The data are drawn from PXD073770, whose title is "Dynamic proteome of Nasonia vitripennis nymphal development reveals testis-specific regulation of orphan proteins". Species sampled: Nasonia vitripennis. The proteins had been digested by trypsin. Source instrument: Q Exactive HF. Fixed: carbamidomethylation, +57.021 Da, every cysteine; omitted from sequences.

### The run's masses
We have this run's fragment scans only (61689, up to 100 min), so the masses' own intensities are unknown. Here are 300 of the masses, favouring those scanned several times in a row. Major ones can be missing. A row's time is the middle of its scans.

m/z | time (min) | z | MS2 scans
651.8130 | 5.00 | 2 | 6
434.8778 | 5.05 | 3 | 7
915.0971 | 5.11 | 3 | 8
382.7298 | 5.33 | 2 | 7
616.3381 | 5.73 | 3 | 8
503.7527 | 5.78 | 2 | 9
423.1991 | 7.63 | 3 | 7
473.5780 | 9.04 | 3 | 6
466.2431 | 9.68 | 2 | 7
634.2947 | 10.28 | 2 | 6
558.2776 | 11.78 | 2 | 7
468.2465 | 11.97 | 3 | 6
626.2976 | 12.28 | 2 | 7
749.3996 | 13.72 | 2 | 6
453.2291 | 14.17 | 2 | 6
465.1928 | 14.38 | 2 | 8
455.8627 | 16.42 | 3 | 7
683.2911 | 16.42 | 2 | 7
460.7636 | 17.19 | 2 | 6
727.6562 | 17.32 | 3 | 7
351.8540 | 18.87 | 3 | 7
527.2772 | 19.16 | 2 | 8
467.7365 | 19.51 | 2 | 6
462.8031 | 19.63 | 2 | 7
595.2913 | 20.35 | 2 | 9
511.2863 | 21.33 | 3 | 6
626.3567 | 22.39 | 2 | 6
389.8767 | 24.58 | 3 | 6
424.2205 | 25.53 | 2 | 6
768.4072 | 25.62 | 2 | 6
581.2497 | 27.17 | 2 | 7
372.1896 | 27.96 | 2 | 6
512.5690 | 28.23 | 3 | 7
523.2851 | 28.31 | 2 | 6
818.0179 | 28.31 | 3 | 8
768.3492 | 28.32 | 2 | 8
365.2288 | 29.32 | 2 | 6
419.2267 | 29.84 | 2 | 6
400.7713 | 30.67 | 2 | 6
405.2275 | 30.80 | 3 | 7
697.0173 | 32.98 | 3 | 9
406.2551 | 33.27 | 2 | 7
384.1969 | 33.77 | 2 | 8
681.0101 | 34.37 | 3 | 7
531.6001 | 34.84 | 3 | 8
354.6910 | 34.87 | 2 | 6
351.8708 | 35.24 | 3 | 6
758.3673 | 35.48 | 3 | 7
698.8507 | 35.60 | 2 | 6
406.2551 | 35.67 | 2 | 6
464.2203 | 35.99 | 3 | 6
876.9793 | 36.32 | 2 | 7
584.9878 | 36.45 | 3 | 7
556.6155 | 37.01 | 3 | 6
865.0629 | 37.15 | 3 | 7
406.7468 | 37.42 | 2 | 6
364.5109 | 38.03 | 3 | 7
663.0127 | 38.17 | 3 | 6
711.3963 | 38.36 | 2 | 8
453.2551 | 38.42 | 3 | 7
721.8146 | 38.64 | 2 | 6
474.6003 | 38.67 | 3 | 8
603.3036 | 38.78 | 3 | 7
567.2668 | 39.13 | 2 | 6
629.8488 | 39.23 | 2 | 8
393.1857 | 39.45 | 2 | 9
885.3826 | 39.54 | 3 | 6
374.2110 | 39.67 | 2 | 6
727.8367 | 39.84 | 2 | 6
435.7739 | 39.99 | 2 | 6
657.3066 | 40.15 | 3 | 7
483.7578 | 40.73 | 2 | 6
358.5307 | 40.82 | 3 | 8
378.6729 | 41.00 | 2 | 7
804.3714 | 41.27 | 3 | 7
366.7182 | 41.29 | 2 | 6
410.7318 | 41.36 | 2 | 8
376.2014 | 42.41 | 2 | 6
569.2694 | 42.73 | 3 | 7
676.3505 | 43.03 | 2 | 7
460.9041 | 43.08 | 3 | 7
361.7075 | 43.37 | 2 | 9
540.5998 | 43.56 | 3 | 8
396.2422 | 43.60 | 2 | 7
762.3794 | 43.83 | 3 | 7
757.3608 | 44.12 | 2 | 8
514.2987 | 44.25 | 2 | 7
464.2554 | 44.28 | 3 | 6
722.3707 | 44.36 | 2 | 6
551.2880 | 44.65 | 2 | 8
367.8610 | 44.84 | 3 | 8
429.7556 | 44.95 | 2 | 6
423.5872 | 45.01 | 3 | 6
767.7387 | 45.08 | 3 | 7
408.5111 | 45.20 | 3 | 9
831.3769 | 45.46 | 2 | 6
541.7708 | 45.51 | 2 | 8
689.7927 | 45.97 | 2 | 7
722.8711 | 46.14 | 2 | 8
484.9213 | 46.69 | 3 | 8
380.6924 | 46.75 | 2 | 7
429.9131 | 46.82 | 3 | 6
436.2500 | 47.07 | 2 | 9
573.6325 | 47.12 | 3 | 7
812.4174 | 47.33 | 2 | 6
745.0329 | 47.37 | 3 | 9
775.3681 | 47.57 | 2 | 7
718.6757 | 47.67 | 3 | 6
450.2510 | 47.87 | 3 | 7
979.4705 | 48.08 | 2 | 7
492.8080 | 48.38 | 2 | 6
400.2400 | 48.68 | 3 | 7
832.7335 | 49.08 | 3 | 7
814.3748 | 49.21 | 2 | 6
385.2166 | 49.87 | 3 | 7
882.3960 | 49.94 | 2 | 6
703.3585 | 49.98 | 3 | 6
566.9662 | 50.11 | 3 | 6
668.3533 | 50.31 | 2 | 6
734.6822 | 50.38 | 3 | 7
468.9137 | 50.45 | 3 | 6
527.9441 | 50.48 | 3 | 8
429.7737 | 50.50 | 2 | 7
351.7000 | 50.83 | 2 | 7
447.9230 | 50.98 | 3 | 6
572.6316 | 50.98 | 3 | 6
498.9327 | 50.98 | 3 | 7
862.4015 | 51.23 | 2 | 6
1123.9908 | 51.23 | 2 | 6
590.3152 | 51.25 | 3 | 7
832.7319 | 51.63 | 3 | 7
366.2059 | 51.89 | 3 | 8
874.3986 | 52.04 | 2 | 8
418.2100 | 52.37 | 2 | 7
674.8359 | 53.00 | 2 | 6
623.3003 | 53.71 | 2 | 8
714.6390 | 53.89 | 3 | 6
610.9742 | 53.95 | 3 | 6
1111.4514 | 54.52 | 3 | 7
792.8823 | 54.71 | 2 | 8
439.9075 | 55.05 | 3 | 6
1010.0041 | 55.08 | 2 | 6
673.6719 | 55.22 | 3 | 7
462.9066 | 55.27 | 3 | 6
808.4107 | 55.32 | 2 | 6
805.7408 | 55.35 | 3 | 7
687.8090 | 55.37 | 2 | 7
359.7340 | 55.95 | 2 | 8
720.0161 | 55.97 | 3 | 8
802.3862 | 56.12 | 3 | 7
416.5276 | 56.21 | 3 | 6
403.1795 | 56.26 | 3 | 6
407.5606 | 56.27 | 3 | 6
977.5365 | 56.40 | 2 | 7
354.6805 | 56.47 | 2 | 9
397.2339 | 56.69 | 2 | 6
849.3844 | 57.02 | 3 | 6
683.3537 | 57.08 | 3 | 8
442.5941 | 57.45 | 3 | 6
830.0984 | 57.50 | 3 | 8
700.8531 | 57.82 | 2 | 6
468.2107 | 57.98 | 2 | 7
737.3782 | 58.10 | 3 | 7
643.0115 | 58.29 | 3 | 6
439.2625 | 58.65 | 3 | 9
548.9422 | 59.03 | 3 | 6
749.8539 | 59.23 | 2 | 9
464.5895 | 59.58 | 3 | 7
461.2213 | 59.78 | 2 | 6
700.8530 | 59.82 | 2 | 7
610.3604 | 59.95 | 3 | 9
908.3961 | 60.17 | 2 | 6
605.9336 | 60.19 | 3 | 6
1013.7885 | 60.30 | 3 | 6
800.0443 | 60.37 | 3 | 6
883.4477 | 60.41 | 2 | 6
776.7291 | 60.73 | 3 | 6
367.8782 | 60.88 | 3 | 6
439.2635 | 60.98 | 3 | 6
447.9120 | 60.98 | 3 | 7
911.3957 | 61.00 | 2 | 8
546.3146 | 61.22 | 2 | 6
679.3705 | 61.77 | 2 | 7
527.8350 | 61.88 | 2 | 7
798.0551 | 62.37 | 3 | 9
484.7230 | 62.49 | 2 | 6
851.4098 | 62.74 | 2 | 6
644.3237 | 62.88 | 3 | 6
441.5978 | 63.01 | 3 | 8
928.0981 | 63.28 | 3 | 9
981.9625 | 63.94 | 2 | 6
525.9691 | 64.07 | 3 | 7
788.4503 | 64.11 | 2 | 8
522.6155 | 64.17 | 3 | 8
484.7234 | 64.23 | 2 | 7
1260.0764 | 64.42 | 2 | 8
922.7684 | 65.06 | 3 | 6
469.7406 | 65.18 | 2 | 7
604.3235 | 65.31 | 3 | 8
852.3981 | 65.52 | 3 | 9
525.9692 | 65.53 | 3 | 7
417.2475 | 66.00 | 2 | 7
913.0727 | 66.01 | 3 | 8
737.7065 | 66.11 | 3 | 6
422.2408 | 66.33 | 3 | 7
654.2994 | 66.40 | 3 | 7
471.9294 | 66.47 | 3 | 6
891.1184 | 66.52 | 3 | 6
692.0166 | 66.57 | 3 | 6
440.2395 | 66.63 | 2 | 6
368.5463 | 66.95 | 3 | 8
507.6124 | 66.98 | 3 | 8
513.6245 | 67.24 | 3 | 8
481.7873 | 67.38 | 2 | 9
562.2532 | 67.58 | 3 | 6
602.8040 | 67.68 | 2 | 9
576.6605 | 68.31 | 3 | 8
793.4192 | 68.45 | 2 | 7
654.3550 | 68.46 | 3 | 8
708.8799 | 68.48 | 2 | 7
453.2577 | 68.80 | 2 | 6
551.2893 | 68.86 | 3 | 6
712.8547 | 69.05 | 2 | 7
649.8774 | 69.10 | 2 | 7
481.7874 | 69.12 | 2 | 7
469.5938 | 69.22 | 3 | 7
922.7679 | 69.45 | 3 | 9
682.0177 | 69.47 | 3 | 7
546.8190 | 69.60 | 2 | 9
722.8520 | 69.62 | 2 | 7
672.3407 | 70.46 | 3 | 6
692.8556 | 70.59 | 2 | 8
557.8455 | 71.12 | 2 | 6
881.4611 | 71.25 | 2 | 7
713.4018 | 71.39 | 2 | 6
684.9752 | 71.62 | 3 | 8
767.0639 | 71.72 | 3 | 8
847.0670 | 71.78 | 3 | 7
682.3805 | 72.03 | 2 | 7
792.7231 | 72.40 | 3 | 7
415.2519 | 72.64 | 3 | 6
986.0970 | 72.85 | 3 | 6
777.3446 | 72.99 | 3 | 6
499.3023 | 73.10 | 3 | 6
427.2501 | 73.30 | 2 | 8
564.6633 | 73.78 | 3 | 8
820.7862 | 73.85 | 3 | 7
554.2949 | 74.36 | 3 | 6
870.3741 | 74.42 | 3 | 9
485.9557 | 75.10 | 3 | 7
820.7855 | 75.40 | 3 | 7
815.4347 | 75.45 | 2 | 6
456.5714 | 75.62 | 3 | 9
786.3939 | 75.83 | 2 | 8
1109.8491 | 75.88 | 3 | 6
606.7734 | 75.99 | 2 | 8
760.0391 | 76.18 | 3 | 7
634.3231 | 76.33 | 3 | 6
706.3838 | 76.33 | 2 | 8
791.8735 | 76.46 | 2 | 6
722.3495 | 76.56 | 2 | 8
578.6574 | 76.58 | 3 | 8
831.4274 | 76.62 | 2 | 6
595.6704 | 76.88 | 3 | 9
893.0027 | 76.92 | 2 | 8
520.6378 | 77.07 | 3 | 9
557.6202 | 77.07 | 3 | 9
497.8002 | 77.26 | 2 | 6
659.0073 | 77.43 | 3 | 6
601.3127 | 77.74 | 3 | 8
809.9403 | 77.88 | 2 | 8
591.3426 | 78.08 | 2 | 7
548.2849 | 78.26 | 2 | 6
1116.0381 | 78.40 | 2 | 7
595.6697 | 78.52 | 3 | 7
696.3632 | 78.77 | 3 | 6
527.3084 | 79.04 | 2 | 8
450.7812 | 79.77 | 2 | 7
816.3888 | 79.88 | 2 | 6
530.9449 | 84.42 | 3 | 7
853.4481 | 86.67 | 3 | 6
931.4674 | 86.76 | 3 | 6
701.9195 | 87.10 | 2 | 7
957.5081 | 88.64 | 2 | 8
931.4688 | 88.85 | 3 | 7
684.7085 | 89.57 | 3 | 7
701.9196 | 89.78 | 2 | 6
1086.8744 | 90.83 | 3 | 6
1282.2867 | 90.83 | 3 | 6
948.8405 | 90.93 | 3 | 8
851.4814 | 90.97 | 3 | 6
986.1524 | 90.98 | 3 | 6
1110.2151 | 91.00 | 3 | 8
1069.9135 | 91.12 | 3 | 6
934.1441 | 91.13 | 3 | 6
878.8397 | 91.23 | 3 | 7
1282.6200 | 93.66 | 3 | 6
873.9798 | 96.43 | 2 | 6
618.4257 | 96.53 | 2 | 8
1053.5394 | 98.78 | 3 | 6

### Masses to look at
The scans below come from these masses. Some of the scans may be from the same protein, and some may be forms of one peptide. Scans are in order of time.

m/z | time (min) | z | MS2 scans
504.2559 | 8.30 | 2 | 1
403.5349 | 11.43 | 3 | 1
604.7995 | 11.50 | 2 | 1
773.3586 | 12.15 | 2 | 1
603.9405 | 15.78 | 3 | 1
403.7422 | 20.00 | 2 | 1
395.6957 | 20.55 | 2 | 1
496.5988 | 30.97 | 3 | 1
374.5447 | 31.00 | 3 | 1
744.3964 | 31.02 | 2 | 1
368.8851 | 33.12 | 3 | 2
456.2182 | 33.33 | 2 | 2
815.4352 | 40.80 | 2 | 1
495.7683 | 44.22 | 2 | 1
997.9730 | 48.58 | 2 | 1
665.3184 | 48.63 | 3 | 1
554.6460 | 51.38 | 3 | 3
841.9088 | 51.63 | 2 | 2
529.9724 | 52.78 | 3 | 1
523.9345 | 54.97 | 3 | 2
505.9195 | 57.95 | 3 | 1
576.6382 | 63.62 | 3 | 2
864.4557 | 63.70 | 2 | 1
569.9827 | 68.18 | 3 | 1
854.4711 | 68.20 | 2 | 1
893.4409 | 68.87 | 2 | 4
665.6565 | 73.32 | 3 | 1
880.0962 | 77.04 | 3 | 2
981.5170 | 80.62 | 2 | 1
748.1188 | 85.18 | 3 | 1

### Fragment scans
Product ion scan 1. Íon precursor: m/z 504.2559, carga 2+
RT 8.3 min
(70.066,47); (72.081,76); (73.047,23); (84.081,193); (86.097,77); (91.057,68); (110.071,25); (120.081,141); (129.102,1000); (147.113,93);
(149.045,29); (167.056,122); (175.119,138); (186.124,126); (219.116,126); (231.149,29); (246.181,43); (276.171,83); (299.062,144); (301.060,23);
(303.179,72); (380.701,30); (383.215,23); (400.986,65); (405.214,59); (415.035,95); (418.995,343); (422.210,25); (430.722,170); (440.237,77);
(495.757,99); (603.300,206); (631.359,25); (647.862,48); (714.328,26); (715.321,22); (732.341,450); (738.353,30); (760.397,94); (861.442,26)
Fragment matches:
m/z 84.081: Imm-K-NH3
m/z 110.071: Imm-H
m/z 120.081: Imm-F
m/z 175.119: y(1)
m/z 276.171: b(2)
m/z 303.179: y(2)
m/z 405.214: b(3)
m/z 422.210: y(6)-NH3^2
m/z 430.722: y(6)^2
m/z 440.237: y(3)
m/z 603.300: y(4)
m/z 714.328: y(5)-H2O
m/z 715.321: y(5)-NH3
m/z 732.341: y(5)
Peptide call: FKEYHQR
Est. probability: 0.99

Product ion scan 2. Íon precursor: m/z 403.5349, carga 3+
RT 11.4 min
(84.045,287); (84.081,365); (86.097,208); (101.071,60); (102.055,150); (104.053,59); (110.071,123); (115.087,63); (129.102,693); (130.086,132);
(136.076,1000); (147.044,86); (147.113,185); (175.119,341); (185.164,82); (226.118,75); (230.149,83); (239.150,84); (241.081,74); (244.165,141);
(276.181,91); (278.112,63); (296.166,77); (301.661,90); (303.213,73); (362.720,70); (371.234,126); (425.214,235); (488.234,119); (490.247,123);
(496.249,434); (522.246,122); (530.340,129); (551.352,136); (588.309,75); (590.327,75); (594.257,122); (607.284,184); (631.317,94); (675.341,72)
Fragment matches:
m/z 84.045: Imm-E-H2O
m/z 84.081: Imm-K-NH3
m/z 101.071: Imm-Q
m/z 102.055: Imm-E
m/z 136.076: Imm-Y
m/z 175.119: y(1)
m/z 230.149: b(2)
m/z 425.214: y(3)
m/z 488.234: b(4)
m/z 496.249: y(4)
m/z 607.284: y(5)-NH3
Peptide call: TKEEPQASYR
Est. probability: 0.99

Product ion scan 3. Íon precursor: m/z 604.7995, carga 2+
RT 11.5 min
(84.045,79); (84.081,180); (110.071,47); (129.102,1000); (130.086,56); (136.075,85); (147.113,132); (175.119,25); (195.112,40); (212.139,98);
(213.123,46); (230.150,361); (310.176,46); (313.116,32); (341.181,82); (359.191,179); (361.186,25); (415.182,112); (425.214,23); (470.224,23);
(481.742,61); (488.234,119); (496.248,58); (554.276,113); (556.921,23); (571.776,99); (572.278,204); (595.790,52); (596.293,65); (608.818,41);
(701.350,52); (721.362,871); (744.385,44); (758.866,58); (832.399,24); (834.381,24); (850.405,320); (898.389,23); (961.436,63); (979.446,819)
The same neutral mass as scan 2, in a different charge state and at about the same time. Shared peaks include scan 2's b(2), b(4), y(1), y(3) and y(4).
Fragment matches:
m/z 84.045: Imm-E-H2O
m/z 84.081: Imm-K-NH3
m/z 136.075: Imm-Y
m/z 175.119: y(1)
m/z 212.139: b(2)-H2O
m/z 213.123: b(2)-NH3
m/z 230.150: b(2)
m/z 341.181: b(3)-H2O
m/z 359.191: b(3)
m/z 361.186: y(6)^2
m/z 425.214: y(3)
m/z 470.224: b(4)-H2O
m/z 488.234: b(4)
m/z 496.248: y(4)
m/z 554.276: y(9)^2
m/z 595.790: prec-H2O^2
m/z 596.293: prec-H2O^2 isotope
m/z 721.362: y(6)
m/z 832.399: y(7)-H2O
m/z 850.405: y(7)
m/z 961.436: y(8)-H2O
m/z 979.446: y(8)
Peptide call: TKEEPQASYR
Est. probability: 0.99

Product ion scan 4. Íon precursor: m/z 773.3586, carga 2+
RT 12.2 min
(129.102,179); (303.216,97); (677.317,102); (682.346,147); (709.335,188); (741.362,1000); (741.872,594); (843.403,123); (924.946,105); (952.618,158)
Fragment matches:
m/z 129.102: y(1)-H2O
m/z 303.216: y(2)
Peptide call: KHNTEEMEENRK with an M+1 precursor
Est. probability: 0.45
Other possibilities: KHNTEEMEEN[Deamidated]RK (0.10)
Either deamidation, or the instrument picked a heavier isotope.

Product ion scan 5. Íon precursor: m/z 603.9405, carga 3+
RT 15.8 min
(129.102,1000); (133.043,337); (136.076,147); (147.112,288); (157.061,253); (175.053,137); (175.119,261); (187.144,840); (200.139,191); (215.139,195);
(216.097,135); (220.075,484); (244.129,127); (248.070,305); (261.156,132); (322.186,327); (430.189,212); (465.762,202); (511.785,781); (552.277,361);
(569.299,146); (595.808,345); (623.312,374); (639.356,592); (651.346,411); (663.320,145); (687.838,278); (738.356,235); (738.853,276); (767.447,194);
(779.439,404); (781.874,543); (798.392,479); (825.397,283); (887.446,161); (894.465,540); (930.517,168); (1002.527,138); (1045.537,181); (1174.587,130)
Fragment matches:
m/z 129.102: y(1)-H2O
m/z 133.043: a(1)
m/z 136.076: Imm-Y
m/z 147.112: y(1)
m/z 220.075: a(2)
m/z 248.070: b(2)
m/z 465.762: y(9)^2
m/z 623.312: y(12)^2
m/z 639.356: y(7)
m/z 687.838: y(13)^2
m/z 738.356: y(14)^2
m/z 738.853: y(14)^2 isotope
m/z 767.447: y(8)
m/z 781.874: y(15)^2
m/z 825.397: y(16)^2
m/z 930.517: y(9)
m/z 1045.537: y(10)
m/z 1174.587: y(11)
Peptide call: CSSTEAEDYKGGHGALK
Est. probability: 0.99

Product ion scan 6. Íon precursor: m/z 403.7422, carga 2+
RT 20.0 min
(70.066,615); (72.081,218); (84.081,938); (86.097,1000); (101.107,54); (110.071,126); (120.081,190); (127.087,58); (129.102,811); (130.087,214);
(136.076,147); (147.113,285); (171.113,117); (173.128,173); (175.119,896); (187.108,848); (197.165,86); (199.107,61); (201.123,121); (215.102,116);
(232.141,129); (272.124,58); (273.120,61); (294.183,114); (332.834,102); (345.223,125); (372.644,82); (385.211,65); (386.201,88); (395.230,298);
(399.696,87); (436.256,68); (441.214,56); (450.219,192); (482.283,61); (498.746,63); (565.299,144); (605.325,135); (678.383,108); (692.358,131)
Fragment matches:
m/z 84.081: Imm-K-NH3
m/z 86.097: Imm-L/I
m/z 101.107: a(1)
m/z 120.081: Imm-F
m/z 129.102: y(1)-H2O
m/z 130.087: y(1)-NH3
m/z 147.113: y(1)
m/z 272.124: internal-EAA
m/z 294.183: y(2)
m/z 385.211: internal-LEAA
m/z 395.230: prec-NH3^2
m/z 436.256: y(4)
m/z 565.299: y(5)
m/z 678.383: y(6)
Peptide call: KLEAAFK
Est. probability: 0.99

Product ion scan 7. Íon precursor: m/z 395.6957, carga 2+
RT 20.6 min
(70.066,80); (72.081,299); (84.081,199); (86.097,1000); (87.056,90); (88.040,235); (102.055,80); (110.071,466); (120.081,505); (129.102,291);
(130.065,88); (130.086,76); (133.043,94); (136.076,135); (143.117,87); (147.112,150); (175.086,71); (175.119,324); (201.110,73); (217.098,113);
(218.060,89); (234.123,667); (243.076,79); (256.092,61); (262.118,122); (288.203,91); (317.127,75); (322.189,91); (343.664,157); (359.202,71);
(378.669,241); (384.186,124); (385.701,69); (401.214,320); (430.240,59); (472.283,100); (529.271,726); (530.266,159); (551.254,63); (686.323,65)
Fragment matches:
m/z 70.066: Imm-P
m/z 87.056: a(1)
m/z 102.055: Imm-E
m/z 120.081: Imm-F
m/z 175.119: y(1)
m/z 234.123: a(2)
m/z 262.118: b(2)
m/z 384.186: y(3)-NH3
m/z 401.214: y(3)
m/z 529.271: y(5)
Peptide call: NFGAPER
Est. probability: 0.80

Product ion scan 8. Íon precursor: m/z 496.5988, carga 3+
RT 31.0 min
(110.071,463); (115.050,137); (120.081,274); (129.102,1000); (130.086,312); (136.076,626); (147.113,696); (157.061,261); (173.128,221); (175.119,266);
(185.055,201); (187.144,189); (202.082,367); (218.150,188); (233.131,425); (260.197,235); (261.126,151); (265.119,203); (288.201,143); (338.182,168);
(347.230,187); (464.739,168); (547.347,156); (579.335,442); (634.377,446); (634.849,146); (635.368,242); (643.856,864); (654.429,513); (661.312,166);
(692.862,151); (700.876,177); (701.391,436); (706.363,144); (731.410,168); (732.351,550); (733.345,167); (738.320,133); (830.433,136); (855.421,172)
Fragment matches:
m/z 129.102: y(1)-H2O
m/z 130.086: y(1)-NH3
m/z 147.113: y(1)
m/z 185.055: b(2)-NH3
m/z 202.082: b(2)
m/z 260.197: y(2)
m/z 347.230: y(3)
m/z 547.347: y(5)
m/z 579.335: y(11)^2
m/z 634.377: y(6)
m/z 634.849: y(12)-H2O^2
m/z 643.856: y(12)^2
m/z 700.876: y(13)^2
m/z 738.320: b(7)-NH3
Peptide call: SNENRPGVSSLSIK
Est. probability: 0.99

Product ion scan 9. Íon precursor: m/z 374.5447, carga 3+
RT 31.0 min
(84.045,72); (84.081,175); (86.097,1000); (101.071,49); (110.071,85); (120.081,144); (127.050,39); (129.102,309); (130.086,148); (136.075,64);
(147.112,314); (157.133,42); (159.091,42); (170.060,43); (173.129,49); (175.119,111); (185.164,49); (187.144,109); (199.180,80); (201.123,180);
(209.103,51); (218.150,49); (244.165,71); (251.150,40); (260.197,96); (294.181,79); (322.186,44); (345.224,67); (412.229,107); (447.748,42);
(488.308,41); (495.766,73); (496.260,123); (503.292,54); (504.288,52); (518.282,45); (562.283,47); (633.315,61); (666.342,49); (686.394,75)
Fragment matches:
m/z 84.045: Imm-E-H2O
m/z 84.081: Imm-K-NH3
m/z 86.097: Imm-L/I
m/z 101.071: Imm-Q
m/z 120.081: Imm-F
m/z 129.102: y(1)-H2O
m/z 130.086: y(1)-NH3
m/z 147.112: y(1)
m/z 294.181: y(2)
m/z 495.766: y(8)-H2O^2
m/z 496.260: y(8)-NH3^2
m/z 666.342: y(5)
Peptide call: IQTLDKEFK
Est. probability: 0.90

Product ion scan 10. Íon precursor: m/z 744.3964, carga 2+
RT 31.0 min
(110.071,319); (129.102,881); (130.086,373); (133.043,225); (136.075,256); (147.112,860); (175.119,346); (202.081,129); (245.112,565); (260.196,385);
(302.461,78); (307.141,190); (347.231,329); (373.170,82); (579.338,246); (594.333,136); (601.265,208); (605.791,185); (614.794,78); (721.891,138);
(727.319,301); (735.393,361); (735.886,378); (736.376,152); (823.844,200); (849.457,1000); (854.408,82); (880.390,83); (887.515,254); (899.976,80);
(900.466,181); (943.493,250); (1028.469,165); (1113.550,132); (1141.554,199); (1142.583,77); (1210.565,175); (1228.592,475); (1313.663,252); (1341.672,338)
Same neutral mass as scan 8, in a different charge state and at about the same time. The peaks in common include scan 8's b(2), y(1), y(2), y(3) and y(11)^2.
Fragment matches:
m/z 129.102: y(1)-H2O
m/z 130.086: y(1)-NH3
m/z 147.112: y(1)
m/z 202.081: b(2)
m/z 260.196: y(2)
m/z 347.231: y(3)
m/z 579.338: y(11)^2
m/z 601.265: b(5)
m/z 605.791: b(12)-H2O^2
m/z 614.794: b(12)^2
m/z 735.393: prec-H2O^2
m/z 735.886: prec-NH3^2
m/z 854.408: b(8)
m/z 887.515: y(9)
m/z 1028.469: b(10)
m/z 1141.554: b(11)
m/z 1210.565: b(12)-H2O
m/z 1228.592: b(12)
m/z 1341.672: b(13)
Peptide call: SNENRPGVSSLSIK
Est. probability: 0.99

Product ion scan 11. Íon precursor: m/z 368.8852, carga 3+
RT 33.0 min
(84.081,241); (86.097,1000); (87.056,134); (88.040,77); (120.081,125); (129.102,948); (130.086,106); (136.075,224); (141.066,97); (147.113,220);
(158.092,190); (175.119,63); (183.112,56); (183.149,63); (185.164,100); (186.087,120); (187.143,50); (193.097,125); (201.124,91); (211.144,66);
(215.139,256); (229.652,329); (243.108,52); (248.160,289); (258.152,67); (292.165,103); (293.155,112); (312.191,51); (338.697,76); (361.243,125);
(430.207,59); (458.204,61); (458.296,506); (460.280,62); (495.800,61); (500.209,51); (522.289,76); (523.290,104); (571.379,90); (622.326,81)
Fragment matches:
m/z 84.081: Imm-K-NH3
m/z 86.097: Imm-L/I
m/z 87.056: a(1)
m/z 129.102: y(1)-H2O
m/z 130.086: y(1)-NH3
m/z 136.075: Imm-Y
m/z 147.113: y(1)
m/z 158.092: a(2)
m/z 183.149: internal-IP-CO
m/z 186.087: b(2)
m/z 187.143: internal-LT-CO
m/z 211.144: internal-IP
m/z 215.139: internal-LT
m/z 229.652: y(4)^2
m/z 243.108: b(3)
m/z 248.160: y(2)
m/z 292.165: internal-YK
m/z 312.191: internal-PLT
m/z 361.243: y(3)
m/z 458.296: y(4)
m/z 460.280: y(8)^2
m/z 495.800: y(9)^2
m/z 571.379: y(5)
Peptide call: NAGYKIPLTK
Est. probability: 0.99

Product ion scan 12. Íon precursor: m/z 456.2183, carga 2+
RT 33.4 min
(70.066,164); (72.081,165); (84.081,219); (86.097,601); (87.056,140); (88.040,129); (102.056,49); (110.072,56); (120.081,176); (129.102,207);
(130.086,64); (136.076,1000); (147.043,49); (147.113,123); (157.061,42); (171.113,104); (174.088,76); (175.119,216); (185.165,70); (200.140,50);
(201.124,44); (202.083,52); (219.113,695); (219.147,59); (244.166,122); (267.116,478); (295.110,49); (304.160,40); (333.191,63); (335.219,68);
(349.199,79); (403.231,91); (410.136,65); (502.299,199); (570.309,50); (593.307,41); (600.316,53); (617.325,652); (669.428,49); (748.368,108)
Fragment matches:
m/z 72.081: Imm-V
m/z 88.040: Imm-D
m/z 102.056: Imm-E
m/z 136.076: Imm-Y
m/z 175.119: y(1)
m/z 267.116: a(2)
m/z 295.110: b(2)
m/z 304.160: y(2)
m/z 403.231: y(3)
m/z 410.136: b(3)
m/z 502.299: y(4)
m/z 617.325: y(5)
m/z 748.368: y(6)
Peptide call: YMDVVER
Est. probability: 0.99

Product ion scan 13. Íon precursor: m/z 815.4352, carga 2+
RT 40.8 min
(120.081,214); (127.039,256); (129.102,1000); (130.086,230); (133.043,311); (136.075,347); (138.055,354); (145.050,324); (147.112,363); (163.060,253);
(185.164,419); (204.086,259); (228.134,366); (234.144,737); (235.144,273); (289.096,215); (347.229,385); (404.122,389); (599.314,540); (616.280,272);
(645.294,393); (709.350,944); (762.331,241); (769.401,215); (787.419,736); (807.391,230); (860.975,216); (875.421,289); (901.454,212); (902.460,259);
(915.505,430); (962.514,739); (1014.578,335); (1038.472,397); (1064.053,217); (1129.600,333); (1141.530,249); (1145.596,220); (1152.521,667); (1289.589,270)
Fragment matches:
m/z 129.102: y(1)-H2O
m/z 130.086: y(1)-NH3
m/z 133.043: Imm-C(cam)
m/z 147.112: y(1)
m/z 185.164: a(2)
m/z 234.144: y(2)
m/z 347.229: y(3)
m/z 404.122: internal-CQD
m/z 616.280: b(5)
m/z 709.350: y(12)^2
m/z 769.401: y(7)-H2O
m/z 787.419: y(7)
m/z 915.505: y(8)
m/z 1014.578: y(9)
m/z 1038.472: b(9)-NH3
m/z 1129.600: y(10)
Peptide call: LVCQDVKPDEVLSK
Est. probability: 0.90

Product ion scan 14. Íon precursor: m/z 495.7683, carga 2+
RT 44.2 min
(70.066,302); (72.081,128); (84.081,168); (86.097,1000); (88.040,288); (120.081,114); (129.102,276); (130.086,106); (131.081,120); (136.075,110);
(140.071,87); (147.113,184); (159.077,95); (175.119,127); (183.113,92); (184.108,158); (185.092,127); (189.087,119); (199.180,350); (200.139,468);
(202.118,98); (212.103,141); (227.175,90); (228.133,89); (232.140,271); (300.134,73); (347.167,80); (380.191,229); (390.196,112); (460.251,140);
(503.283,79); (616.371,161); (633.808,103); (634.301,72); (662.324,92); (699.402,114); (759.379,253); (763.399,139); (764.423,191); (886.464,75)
Fragment matches:
m/z 84.081: Imm-K-NH3
m/z 86.097: Imm-L/I
m/z 129.102: y(1)-H2O
m/z 130.086: y(1)-NH3
m/z 147.113: y(1)
m/z 200.139: a(2)
m/z 228.133: b(2)
m/z 390.196: y(3)
m/z 503.283: y(4)
m/z 616.371: y(5)
m/z 699.402: y(6)-CH4SO
m/z 763.399: y(6)
Peptide call: NLM[Oxidation]LLNEK
Est. probability: 0.99

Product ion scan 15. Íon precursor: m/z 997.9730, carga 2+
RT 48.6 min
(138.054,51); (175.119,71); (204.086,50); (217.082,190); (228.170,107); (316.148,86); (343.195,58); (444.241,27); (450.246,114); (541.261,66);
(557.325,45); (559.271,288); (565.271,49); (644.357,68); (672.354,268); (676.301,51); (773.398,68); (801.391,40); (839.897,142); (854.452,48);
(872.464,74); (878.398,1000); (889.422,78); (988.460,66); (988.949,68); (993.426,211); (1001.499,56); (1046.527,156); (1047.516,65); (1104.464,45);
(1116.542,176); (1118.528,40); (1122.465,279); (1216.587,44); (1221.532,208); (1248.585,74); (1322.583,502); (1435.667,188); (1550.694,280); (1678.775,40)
Fragment matches:
m/z 175.119: y(1)
m/z 217.082: b(2)
m/z 228.170: internal-VK
m/z 316.148: b(3)
m/z 343.195: internal-VKD
m/z 444.241: b(4)
m/z 450.246: y(3)
m/z 541.261: b(5)-H2O
m/z 559.271: b(5)
m/z 565.271: y(4)
m/z 644.357: a(6)
m/z 672.354: b(6)
m/z 676.301: y(5)-H2O
m/z 773.398: b(7)
m/z 839.897: y(14)^2
m/z 854.452: b(8)-H2O
m/z 872.464: b(8)
m/z 878.398: y(7)
m/z 889.422: y(15)^2
m/z 988.460: prec-H2O^2
m/z 988.949: prec-NH3^2
m/z 993.426: y(8)
m/z 1001.499: b(9)
m/z 1104.464: y(9)-H2O
m/z 1116.542: b(10)
m/z 1122.465: y(9)
m/z 1221.532: y(10)
m/z 1322.583: y(11)
m/z 1435.667: y(12)
m/z 1550.694: y(13)
m/z 1678.775: y(14)
Peptide call: SEVKDITVEDPSEDFQR with an M+1 precursor
Est. probability: 0.99

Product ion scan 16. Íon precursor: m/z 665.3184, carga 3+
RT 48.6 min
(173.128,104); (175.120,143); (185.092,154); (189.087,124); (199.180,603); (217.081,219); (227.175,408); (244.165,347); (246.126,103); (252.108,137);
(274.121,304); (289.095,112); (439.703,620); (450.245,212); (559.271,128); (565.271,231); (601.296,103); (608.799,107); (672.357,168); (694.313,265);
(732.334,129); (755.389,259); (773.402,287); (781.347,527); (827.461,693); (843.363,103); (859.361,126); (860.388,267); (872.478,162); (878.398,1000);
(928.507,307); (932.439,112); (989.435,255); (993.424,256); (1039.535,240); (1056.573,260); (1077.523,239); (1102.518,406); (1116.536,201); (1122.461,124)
Fragment matches:
m/z 175.120: y(1)
m/z 185.092: internal-PS
m/z 189.087: a(2)
m/z 217.081: b(2)
m/z 439.703: y(7)^2
m/z 450.245: y(3)
m/z 559.271: b(5)
m/z 565.271: y(4)
m/z 672.357: b(6)
m/z 694.313: y(5)
m/z 755.389: b(7)-H2O
m/z 773.402: b(7)
m/z 781.347: y(6)
m/z 860.388: y(7)-H2O
m/z 872.478: b(8)
m/z 878.398: y(7)
m/z 993.424: y(8)
m/z 1116.536: b(10)
m/z 1122.461: y(9)
Peptide call: SEVKDITVEDPSEDFQR
Est. probability: 0.99
Another precursor seems to contribute: LILEQMQNDPK (2+, m/z 664.85): b(2) 227.175, y(2) 244.165, y(5) 601.296, y(6) 732.334, y(8) 989.435, y(9) 1102.518

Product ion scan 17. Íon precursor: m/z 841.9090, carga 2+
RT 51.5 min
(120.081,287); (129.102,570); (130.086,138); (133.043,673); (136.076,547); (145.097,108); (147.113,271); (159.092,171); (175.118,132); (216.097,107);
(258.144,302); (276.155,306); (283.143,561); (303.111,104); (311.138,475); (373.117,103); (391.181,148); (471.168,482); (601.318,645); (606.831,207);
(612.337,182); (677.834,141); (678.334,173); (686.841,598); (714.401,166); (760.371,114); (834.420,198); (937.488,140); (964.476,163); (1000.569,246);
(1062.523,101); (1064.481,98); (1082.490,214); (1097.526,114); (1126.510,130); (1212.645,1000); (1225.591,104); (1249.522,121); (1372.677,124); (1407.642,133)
Fragment matches:
m/z 120.081: Imm-F
m/z 129.102: y(1)-H2O
m/z 130.086: y(1)-NH3
m/z 133.043: Imm-C(cam)
m/z 136.076: Imm-Y
m/z 147.113: y(1)
m/z 258.144: y(2)-H2O
m/z 276.155: y(2)
m/z 283.143: a(2)
m/z 311.138: b(2)
m/z 373.117: internal-CPD
m/z 391.181: y(3)
m/z 471.168: b(3)
m/z 601.318: y(5)
m/z 606.831: y(11)^2
m/z 612.337: internal-PDGTKL
m/z 677.834: y(12)-H2O^2
m/z 678.334: y(12)-NH3^2
m/z 686.841: y(12)^2
m/z 714.401: y(6)
m/z 760.371: y(13)^2
m/z 1000.569: y(9)
m/z 1064.481: b(9)-H2O
m/z 1082.490: b(9)
m/z 1212.645: y(11)
m/z 1372.677: y(12)
Peptide call: YFCPDGTKLPIDEK
Est. probability: 0.99

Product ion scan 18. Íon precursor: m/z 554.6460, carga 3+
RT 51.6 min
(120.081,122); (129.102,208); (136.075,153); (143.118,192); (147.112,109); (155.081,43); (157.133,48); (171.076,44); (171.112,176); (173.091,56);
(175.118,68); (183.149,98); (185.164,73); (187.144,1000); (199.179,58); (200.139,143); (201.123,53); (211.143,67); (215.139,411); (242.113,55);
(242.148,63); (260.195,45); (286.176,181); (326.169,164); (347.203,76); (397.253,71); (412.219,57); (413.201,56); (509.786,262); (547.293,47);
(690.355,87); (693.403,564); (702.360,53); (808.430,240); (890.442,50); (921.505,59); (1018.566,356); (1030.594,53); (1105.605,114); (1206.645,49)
Fragment matches:
m/z 129.102: y(1)-H2O
m/z 143.118: internal-AV-CO
m/z 147.112: y(1)
m/z 155.081: internal-AT-H2O
m/z 171.112: internal-AV
m/z 173.091: internal-AT
m/z 183.149: internal-PI-CO
m/z 187.144: a(2)
m/z 211.143: internal-PI
m/z 215.139: b(2)
m/z 242.148: internal-AVA
m/z 260.195: y(2)
m/z 286.176: b(3)
m/z 326.169: internal-PID
m/z 347.203: y(6)^2
m/z 397.253: y(3)
m/z 413.201: internal-SPID
m/z 509.786: y(9)^2
m/z 693.403: y(6)
m/z 808.430: y(7)
m/z 921.505: y(8)
m/z 1018.566: y(9)
m/z 1105.605: y(10)
m/z 1206.645: y(11)
Peptide call: TLAVATSPIDPAQHLK
Est. probability: 0.99

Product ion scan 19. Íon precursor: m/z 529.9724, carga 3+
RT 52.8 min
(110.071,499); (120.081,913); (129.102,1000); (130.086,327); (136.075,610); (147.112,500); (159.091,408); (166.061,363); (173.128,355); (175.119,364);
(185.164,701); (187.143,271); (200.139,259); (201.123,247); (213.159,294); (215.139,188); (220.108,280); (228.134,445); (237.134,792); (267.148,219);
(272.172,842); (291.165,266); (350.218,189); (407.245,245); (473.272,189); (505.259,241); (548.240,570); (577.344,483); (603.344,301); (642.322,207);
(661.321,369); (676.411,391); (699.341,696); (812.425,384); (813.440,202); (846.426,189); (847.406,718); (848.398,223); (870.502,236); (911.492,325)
Fragment matches: no ion series assigned
Peptide call: no confident match

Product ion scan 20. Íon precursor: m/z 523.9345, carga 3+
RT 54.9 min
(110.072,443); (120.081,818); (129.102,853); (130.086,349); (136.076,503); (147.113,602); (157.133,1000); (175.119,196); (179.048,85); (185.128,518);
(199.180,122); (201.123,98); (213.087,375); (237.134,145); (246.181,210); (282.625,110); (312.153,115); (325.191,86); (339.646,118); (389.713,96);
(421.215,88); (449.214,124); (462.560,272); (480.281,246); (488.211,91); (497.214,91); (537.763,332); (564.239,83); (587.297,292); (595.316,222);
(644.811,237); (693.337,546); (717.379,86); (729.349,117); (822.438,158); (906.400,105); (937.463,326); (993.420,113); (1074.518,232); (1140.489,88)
Fragment matches:
m/z 110.072: Imm-H
m/z 120.081: Imm-F
m/z 129.102: y(1)-H2O
m/z 130.086: y(1)-NH3
m/z 147.113: y(1)
m/z 157.133: a(2)
m/z 185.128: b(2)
m/z 213.087: internal-PD
m/z 237.134: internal-VH
m/z 246.181: y(2)
m/z 312.153: internal-PDV
m/z 449.214: internal-PDVH
m/z 462.560: y(12)^3
m/z 480.281: y(4)
m/z 537.763: y(9)^2
m/z 564.239: internal-PDVHD
m/z 587.297: y(10)^2
m/z 644.811: y(11)^2
m/z 693.337: y(12)^2
m/z 822.438: y(7)
m/z 937.463: y(8)
m/z 1074.518: y(9)
Peptide call: LAPDVHDNIDSFVK
Est. probability: 0.99

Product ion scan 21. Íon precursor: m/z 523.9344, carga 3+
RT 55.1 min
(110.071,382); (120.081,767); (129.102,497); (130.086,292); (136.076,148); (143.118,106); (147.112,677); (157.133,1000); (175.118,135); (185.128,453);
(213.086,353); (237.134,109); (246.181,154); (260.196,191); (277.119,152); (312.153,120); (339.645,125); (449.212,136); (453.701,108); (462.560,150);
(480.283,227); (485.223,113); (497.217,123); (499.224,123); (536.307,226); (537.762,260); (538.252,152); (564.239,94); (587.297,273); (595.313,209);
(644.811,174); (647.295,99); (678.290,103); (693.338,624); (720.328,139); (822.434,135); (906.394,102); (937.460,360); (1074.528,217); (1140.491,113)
Same precursor as scan 20 and at about the same time. Recurring here: scan 20's y(7), y(8), y(9), y(9)^2, y(10)^2, y(11)^2, y(12)^2 and y(12)^3.
Fragment matches:
m/z 110.071: Imm-H
m/z 120.081: Imm-F
m/z 129.102: y(1)-H2O
m/z 130.086: y(1)-NH3
m/z 147.112: y(1)
m/z 157.133: a(2)
m/z 185.128: b(2)
m/z 213.086: internal-PD
m/z 237.134: internal-VH
m/z 246.181: y(2)
m/z 312.153: internal-PDV
m/z 449.212: internal-PDVH
m/z 462.560: y(12)^3
m/z 480.283: y(4)
m/z 537.762: y(9)^2
m/z 564.239: internal-PDVHD
m/z 587.297: y(10)^2
m/z 595.313: y(5)
m/z 644.811: y(11)^2
m/z 693.338: y(12)^2
m/z 822.434: y(7)
m/z 937.460: y(8)
m/z 1074.528: y(9)
Peptide call: LAPDVHDNIDSFVK
Est. probability: 0.99

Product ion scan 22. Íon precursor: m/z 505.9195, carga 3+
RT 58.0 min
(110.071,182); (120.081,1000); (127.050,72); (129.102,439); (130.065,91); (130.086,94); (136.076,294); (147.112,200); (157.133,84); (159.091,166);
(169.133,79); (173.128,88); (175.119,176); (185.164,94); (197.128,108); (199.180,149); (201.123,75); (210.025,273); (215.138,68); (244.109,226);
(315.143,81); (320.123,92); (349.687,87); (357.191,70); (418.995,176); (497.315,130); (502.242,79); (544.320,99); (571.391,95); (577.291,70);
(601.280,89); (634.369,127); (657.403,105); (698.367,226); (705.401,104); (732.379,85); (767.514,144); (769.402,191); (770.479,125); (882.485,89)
Fragment matches:
m/z 110.071: Imm-H
m/z 120.081: Imm-F
m/z 129.102: y(1)-H2O
m/z 130.086: y(1)-NH3
m/z 147.112: y(1)
m/z 159.091: Imm-W
m/z 315.143: internal-AGW
m/z 320.123: b(3)
m/z 349.687: y(6)^2
m/z 357.191: internal-GWI
m/z 502.242: y(4)
m/z 634.369: y(6)-CH4SO
m/z 698.367: y(6)
m/z 705.401: y(7)-CH4SO
m/z 769.402: y(7)
m/z 882.485: y(8)
Peptide call: GDFAGWIAPVHAM[Oxidation]K
Est. probability: 0.90

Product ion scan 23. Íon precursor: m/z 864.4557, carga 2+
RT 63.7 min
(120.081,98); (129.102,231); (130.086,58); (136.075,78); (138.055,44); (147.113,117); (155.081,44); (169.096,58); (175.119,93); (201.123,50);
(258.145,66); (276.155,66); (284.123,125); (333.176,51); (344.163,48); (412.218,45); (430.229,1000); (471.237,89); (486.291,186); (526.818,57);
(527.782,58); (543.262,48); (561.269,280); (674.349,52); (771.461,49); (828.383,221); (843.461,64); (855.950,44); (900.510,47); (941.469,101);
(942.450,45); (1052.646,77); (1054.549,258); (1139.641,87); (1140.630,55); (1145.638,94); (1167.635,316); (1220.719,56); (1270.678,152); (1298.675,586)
Fragment matches:
m/z 129.102: y(1)-H2O
m/z 130.086: y(1)-NH3
m/z 147.113: y(1)
m/z 155.081: internal-PG
m/z 258.145: y(2)-H2O
m/z 276.155: y(2)
m/z 284.123: internal-PGE
m/z 333.176: y(3)
m/z 412.218: y(4)-H2O
m/z 430.229: y(4)
m/z 471.237: b(9)^2
m/z 527.782: b(10)^2
m/z 543.262: y(5)-H2O
m/z 561.269: y(5)
m/z 674.349: y(6)
m/z 828.383: b(8)
m/z 941.469: b(9)
m/z 1054.549: b(10)
m/z 1139.641: a(11)
m/z 1167.635: b(11)
m/z 1270.678: a(12)
m/z 1298.675: b(12)
Peptide call: ALRDEGADLLIMPGEK
Est. probability: 0.99

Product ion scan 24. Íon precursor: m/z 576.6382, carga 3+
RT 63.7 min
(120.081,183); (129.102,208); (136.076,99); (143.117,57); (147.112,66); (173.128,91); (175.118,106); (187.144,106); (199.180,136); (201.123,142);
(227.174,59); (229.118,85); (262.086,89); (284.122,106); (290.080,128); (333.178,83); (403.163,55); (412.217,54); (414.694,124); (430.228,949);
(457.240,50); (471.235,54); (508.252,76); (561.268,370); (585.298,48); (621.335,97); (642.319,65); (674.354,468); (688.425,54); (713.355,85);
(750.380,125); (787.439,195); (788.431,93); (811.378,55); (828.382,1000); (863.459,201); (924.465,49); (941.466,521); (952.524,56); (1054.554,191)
The same neutral mass as scan 23, in a different charge state and at about the same time. Recurring here: that scan's b(9), b(9)^2, b(10), y(1), y(3), y(4), y(5) and y(6).
Fragment matches:
m/z 129.102: y(1)-H2O
m/z 147.112: y(1)
m/z 199.180: internal-LL-CO
m/z 201.123: internal-DL-CO
m/z 227.174: internal-LL
m/z 229.118: internal-DL
m/z 284.122: internal-PGE
m/z 333.178: y(3)
m/z 412.217: y(4)-H2O
m/z 414.694: b(8)^2
m/z 430.228: y(4)
m/z 471.235: b(9)^2
m/z 561.268: y(5)
m/z 585.298: b(5)
m/z 642.319: b(6)
m/z 674.354: y(6)
m/z 713.355: b(7)
m/z 787.439: y(7)
m/z 828.382: b(8)
m/z 941.466: b(9)
m/z 1054.554: b(10)
Peptide call: ALRDEGADLLIMPGEK
Est. probability: 0.99

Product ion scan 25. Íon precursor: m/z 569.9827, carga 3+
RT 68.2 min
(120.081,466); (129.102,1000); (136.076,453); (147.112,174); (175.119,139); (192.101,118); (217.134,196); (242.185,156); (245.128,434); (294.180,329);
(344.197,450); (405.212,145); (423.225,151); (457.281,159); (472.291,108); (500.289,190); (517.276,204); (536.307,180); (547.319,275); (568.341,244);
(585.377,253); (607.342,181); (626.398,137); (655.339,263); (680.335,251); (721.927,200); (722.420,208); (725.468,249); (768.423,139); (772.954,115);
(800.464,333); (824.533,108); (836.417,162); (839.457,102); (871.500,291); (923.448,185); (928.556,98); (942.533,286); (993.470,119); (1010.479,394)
Fragment matches:
m/z 120.081: Imm-F
m/z 129.102: y(1)-H2O
m/z 147.112: y(1)
m/z 242.185: b(2)
m/z 294.180: y(2)
m/z 344.197: internal-PFV
m/z 405.212: y(3)-H2O
m/z 423.225: y(3)
m/z 457.281: internal-PFVI
m/z 472.291: internal-KPFV
m/z 536.307: y(4)
m/z 568.341: b(5)-NH3
m/z 585.377: b(5)
m/z 607.342: y(5)
m/z 836.417: y(7)
m/z 923.448: y(8)
m/z 993.470: y(9)-NH3
m/z 1010.479: y(9)
Peptide call: LKPFVISSNDALEFK
Est. probability: 0.99

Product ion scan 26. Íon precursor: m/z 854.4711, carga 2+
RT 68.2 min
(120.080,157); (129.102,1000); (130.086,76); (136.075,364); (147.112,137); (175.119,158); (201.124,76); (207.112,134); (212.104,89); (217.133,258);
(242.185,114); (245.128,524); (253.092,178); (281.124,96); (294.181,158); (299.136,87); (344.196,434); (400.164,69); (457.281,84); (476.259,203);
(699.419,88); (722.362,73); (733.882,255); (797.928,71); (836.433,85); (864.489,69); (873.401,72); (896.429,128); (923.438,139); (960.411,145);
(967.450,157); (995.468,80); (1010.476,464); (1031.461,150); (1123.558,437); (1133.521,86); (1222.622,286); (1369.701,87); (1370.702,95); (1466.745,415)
The same neutral mass as scan 25, at another charge and at about the same time. Recurring here: that scan's b(2), y(1), y(2), y(8) and y(9).
Fragment matches:
m/z 120.080: Imm-F
m/z 129.102: y(1)-H2O
m/z 130.086: y(1)-NH3
m/z 147.112: y(1)
m/z 242.185: b(2)
m/z 294.181: y(2)
m/z 344.196: internal-PFV
m/z 457.281: internal-PFVI
m/z 722.362: y(6)
m/z 733.882: y(13)^2
m/z 797.928: y(14)^2
m/z 923.438: y(8)
m/z 1010.476: y(9)
m/z 1123.558: y(10)
m/z 1222.622: y(11)
m/z 1369.701: y(12)
m/z 1370.702: y(12) isotope
m/z 1466.745: y(13)
Peptide call: LKPFVISSNDALEFK
Est. probability: 0.99

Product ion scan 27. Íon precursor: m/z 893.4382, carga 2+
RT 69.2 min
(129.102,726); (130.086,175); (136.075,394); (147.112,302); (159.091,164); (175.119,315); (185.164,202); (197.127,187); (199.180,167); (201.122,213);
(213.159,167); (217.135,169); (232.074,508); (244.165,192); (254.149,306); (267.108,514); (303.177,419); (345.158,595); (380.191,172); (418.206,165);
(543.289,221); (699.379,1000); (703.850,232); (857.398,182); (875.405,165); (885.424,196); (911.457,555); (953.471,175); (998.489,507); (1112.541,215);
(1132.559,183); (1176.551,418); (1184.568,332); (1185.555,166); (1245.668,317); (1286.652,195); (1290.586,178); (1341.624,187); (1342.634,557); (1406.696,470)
Fragment matches:
m/z 159.091: Imm-W
m/z 175.119: y(1)
m/z 185.164: internal-LV-CO
m/z 213.159: internal-LV
m/z 232.074: b(2)
m/z 303.177: y(2)
m/z 345.158: b(3)
m/z 418.206: y(3)
m/z 699.379: y(6)
m/z 857.398: b(8)-H2O
m/z 875.405: b(8)
m/z 911.457: y(8)
m/z 998.489: y(9)
m/z 1184.568: y(10)
m/z 1342.634: y(12)
Peptide call: ACLVGTWSPDPAIN[Deamidated]QR
Est. probability: 0.98

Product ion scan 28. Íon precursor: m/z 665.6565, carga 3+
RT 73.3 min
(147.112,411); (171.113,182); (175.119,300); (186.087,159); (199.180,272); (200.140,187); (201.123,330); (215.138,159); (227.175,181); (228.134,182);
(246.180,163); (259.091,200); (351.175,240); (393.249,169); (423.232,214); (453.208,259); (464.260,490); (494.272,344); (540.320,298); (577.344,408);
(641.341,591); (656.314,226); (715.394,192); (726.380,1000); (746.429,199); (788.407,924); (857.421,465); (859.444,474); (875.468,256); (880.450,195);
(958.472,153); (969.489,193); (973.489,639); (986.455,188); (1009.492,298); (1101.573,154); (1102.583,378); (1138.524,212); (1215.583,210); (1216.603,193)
Fragment matches:
m/z 147.112: y(1)
m/z 246.180: y(2)
m/z 351.175: b(3)
m/z 393.249: y(3)
m/z 464.260: b(4)
m/z 540.320: y(4)
m/z 577.344: b(5)
m/z 726.380: y(6)
m/z 857.421: y(7)
m/z 880.450: b(8)
m/z 986.455: y(8)
m/z 1009.492: b(9)
m/z 1138.524: b(10)
Peptide call: NVHLISSEEEMGEFFVK
Est. probability: 0.99

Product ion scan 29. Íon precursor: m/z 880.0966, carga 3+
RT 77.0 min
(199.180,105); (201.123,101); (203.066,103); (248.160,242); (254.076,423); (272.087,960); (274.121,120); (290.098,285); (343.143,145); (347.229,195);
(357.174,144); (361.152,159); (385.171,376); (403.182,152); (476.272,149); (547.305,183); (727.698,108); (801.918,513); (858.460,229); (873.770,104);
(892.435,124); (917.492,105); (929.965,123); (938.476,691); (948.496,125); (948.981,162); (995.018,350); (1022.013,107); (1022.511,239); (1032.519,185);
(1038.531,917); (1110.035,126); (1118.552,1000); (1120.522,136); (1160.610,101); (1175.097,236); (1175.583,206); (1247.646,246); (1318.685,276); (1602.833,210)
Fragment matches:
m/z 201.123: internal-SL
m/z 203.066: b(2)
m/z 248.160: y(2)
m/z 272.087: b(3)-H2O
m/z 274.121: internal-LC
m/z 290.098: b(3)
m/z 343.143: internal-SLC-H2O
m/z 347.229: y(3)
m/z 361.152: internal-SLC
m/z 385.171: b(4)-H2O
m/z 403.182: b(4)
m/z 476.272: y(4)
m/z 547.305: y(5)
m/z 801.918: y(15)^2
m/z 858.460: y(16)^2
m/z 917.492: y(8)
m/z 929.965: y(17)-NH3^2
m/z 938.476: y(17)^2
m/z 995.018: y(18)^2
m/z 1032.519: y(9)
m/z 1038.531: y(19)^2
m/z 1110.035: y(20)-NH3^2
m/z 1118.552: y(20)^2
m/z 1160.610: y(10)
m/z 1175.097: y(21)^2
m/z 1247.646: y(11)
m/z 1318.685: y(12)
m/z 1602.833: y(15)
Peptide call: DSSLCSLCIGNLASKDEQLAEVTK
Est. probability: 0.99

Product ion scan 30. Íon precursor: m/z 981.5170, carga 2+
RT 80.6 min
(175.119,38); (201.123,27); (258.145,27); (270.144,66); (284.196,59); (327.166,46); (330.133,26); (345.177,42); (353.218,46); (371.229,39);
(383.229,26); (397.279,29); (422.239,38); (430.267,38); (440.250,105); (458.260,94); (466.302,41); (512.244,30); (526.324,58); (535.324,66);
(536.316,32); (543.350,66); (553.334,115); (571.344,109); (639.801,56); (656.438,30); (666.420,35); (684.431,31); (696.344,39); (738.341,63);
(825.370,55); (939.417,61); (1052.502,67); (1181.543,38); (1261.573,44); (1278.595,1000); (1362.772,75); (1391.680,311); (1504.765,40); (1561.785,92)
Fragment matches:
m/z 175.119: y(1)
m/z 201.123: b(2)
m/z 258.145: internal-SLG
m/z 270.144: b(3)-H2O
m/z 284.196: internal-LGI
m/z 345.177: internal-SSLG
m/z 371.229: internal-SLGI
m/z 383.229: b(4)-H2O
m/z 397.279: internal-LGIL
m/z 430.267: a(5)
m/z 440.250: b(5)-H2O
m/z 458.260: b(5)
m/z 512.244: y(4)
m/z 543.350: a(6)
m/z 553.334: b(6)-H2O
m/z 571.344: b(6)
m/z 639.801: y(11)^2
m/z 656.438: a(7)
m/z 666.420: b(7)-H2O
m/z 684.431: b(7)
m/z 696.344: y(12)^2
m/z 738.341: y(6)
m/z 825.370: y(7)
m/z 939.417: y(8)
m/z 1052.502: y(9)
m/z 1181.543: y(10)
m/z 1261.573: y(11)-NH3
m/z 1278.595: y(11)
m/z 1391.680: y(12)
m/z 1504.765: y(13)
m/z 1561.785: y(14)
Peptide call: LSSLGILPELNSPEYSSR
Est. probability: 0.99

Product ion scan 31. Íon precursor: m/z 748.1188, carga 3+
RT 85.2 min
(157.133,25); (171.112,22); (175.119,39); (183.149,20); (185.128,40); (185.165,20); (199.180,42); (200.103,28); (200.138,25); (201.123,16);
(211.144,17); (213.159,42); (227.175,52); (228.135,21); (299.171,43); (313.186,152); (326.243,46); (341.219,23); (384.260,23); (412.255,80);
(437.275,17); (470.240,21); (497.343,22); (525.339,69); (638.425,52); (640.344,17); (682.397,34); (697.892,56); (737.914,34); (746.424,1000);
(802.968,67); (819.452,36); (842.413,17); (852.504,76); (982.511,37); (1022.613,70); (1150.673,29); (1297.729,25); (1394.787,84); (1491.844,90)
Fragment matches:
m/z 157.133: a(2)
m/z 171.112: internal-GI
m/z 175.119: y(1)
m/z 183.149: internal-LP-CO
m/z 185.128: b(2)
m/z 185.165: internal-VL-CO
m/z 199.180: internal-LI-CO
m/z 200.103: internal-AQ
m/z 200.138: internal-QV-CO
m/z 211.144: internal-LP
m/z 213.159: internal-VL
m/z 227.175: internal-LI
m/z 228.135: internal-QV
m/z 299.171: internal-AQV
m/z 313.186: b(3)
m/z 326.243: internal-VLI
m/z 341.219: internal-QVL
m/z 384.260: y(3)-NH3
m/z 412.255: b(4)
m/z 470.240: internal-PPFQ
m/z 497.343: a(5)
m/z 525.339: b(5)
m/z 638.425: b(6)
m/z 640.344: internal-PPFQGI
m/z 682.397: y(6)
m/z 697.892: y(13)^2
m/z 737.914: y(14)-NH3^2
m/z 746.424: y(14)^2
m/z 802.968: y(15)^2
m/z 852.504: y(8)
m/z 1022.613: y(10)
m/z 1150.673: y(11)
m/z 1297.729: y(12)
m/z 1394.787: y(13)
m/z 1491.844: y(14)
Peptide call: IAQVLILPPFQGIGLGSHLLR
Est. probability: 0.99

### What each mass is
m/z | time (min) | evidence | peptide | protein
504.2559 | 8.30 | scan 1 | FKEYHQR | Histone acetyltransferase type B catalytic subunit (A0A7M7QH56)
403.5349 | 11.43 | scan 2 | TKEEPQASYR | Transferrin (A0A7M7QMN1)
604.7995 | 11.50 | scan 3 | TKEEPQASYR | Transferrin (A0A7M7QMN1)
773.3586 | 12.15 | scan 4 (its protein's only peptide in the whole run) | KHNTEEMEENRK with an M+1 precursor (only a guess) | Kazal-like domain-containing protein (A0A7M7M6H9), if the peptide is right (rests on one peptide)
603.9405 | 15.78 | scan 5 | CSSTEAEDYKGGHGALK | Transferrin (A0A7M7QMN1)
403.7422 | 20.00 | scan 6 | KLEAAFK | Histone acetyltransferase type B catalytic subunit (A0A7M7QH56)
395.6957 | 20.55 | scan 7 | NFGAPER (uncertain) | Transferrin (A0A7M7QMN1), if the peptide is right
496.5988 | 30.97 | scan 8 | SNENRPGVSSLSIK | Histone acetyltransferase type B catalytic subunit (A0A7M7QH56)
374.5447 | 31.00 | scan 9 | IQTLDKEFK | Histone acetyltransferase type B catalytic subunit (A0A7M7QH56)
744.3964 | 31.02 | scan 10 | SNENRPGVSSLSIK | Histone acetyltransferase type B catalytic subunit (A0A7M7QH56)
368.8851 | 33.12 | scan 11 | NAGYKIPLTK | Transferrin (A0A7M7QMN1)
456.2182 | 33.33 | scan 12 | YMDVVER | Transferrin (A0A7M7QMN1)
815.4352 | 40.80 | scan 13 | LVCQDVKPDEVLSK | Histone acetyltransferase type B catalytic subunit (A0A7M7QH56)
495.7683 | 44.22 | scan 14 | NLM[Oxidation]LLNEK | Transferrin (A0A7M7QMN1)
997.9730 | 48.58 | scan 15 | SEVKDITVEDPSEDFQR with an M+1 precursor | Histone acetyltransferase type B catalytic subunit (A0A7M7QH56)
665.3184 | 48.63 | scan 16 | SEVKDITVEDPSEDFQR | Histone acetyltransferase type B catalytic subunit (A0A7M7QH56)
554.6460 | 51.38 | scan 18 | TLAVATSPIDPAQHLK | Transferrin (A0A7M7QMN1)
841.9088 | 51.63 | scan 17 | YFCPDGTKLPIDEK | Transferrin (A0A7M7QMN1)
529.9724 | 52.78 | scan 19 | not assigned | -
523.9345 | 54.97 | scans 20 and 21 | LAPDVHDNIDSFVK | Histone acetyltransferase type B catalytic subunit (A0A7M7QH56)
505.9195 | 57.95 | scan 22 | GDFAGWIAPVHAM[Oxidation]K | Transferrin (A0A7M7QMN1)
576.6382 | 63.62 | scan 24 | ALRDEGADLLIMPGEK | Transferrin (A0A7M7QMN1)
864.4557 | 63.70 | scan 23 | ALRDEGADLLIMPGEK | Transferrin (A0A7M7QMN1)
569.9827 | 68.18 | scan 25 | LKPFVISSNDALEFK | Histone acetyltransferase type B catalytic subunit (A0A7M7QH56)
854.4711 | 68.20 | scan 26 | LKPFVISSNDALEFK | Histone acetyltransferase type B catalytic subunit (A0A7M7QH56)
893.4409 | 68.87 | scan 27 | ACLVGTWSPDPAIN[Deamidated]QR | Transferrin (A0A7M7QMN1)
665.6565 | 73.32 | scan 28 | NVHLISSEEEMGEFFVK | Transferrin (A0A7M7QMN1)
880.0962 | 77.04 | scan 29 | DSSLCSLCIGNLASKDEQLAEVTK | Transferrin (A0A7M7QMN1)
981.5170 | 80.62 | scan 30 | LSSLGILPELNSPEYSSR | Transferrin (A0A7M7QMN1)
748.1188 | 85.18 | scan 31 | IAQVLILPPFQGIGLGSHLLR | Histone acetyltransferase type B catalytic subunit (A0A7M7QH56)

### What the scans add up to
- Scans 1, 6, 8, 9, 10, 13, 15, 16, 20, 21, 25, 26 and 31: 9 peptides of Histone acetyltransferase type B catalytic subunit (A0A7M7QH56). These scans cover residues 9-23, 85-98, 103-116, 157-163, 225-245, 255-271, 358-378 and 382-390 of its 409 residues.
- Scans 2, 3, 5, 11, 12, 14, 17, 18, 22, 23, 24, 27, 28, 29 and 30: 13 peptides of Transferrin (A0A7M7QMN1). These scans cover residues 107-116, 148-175, 189-204, 295-308, 355-378, 382-388, 440-455, 513-543 and 552-592 of its 724 residues. Scan 7 may belong here too.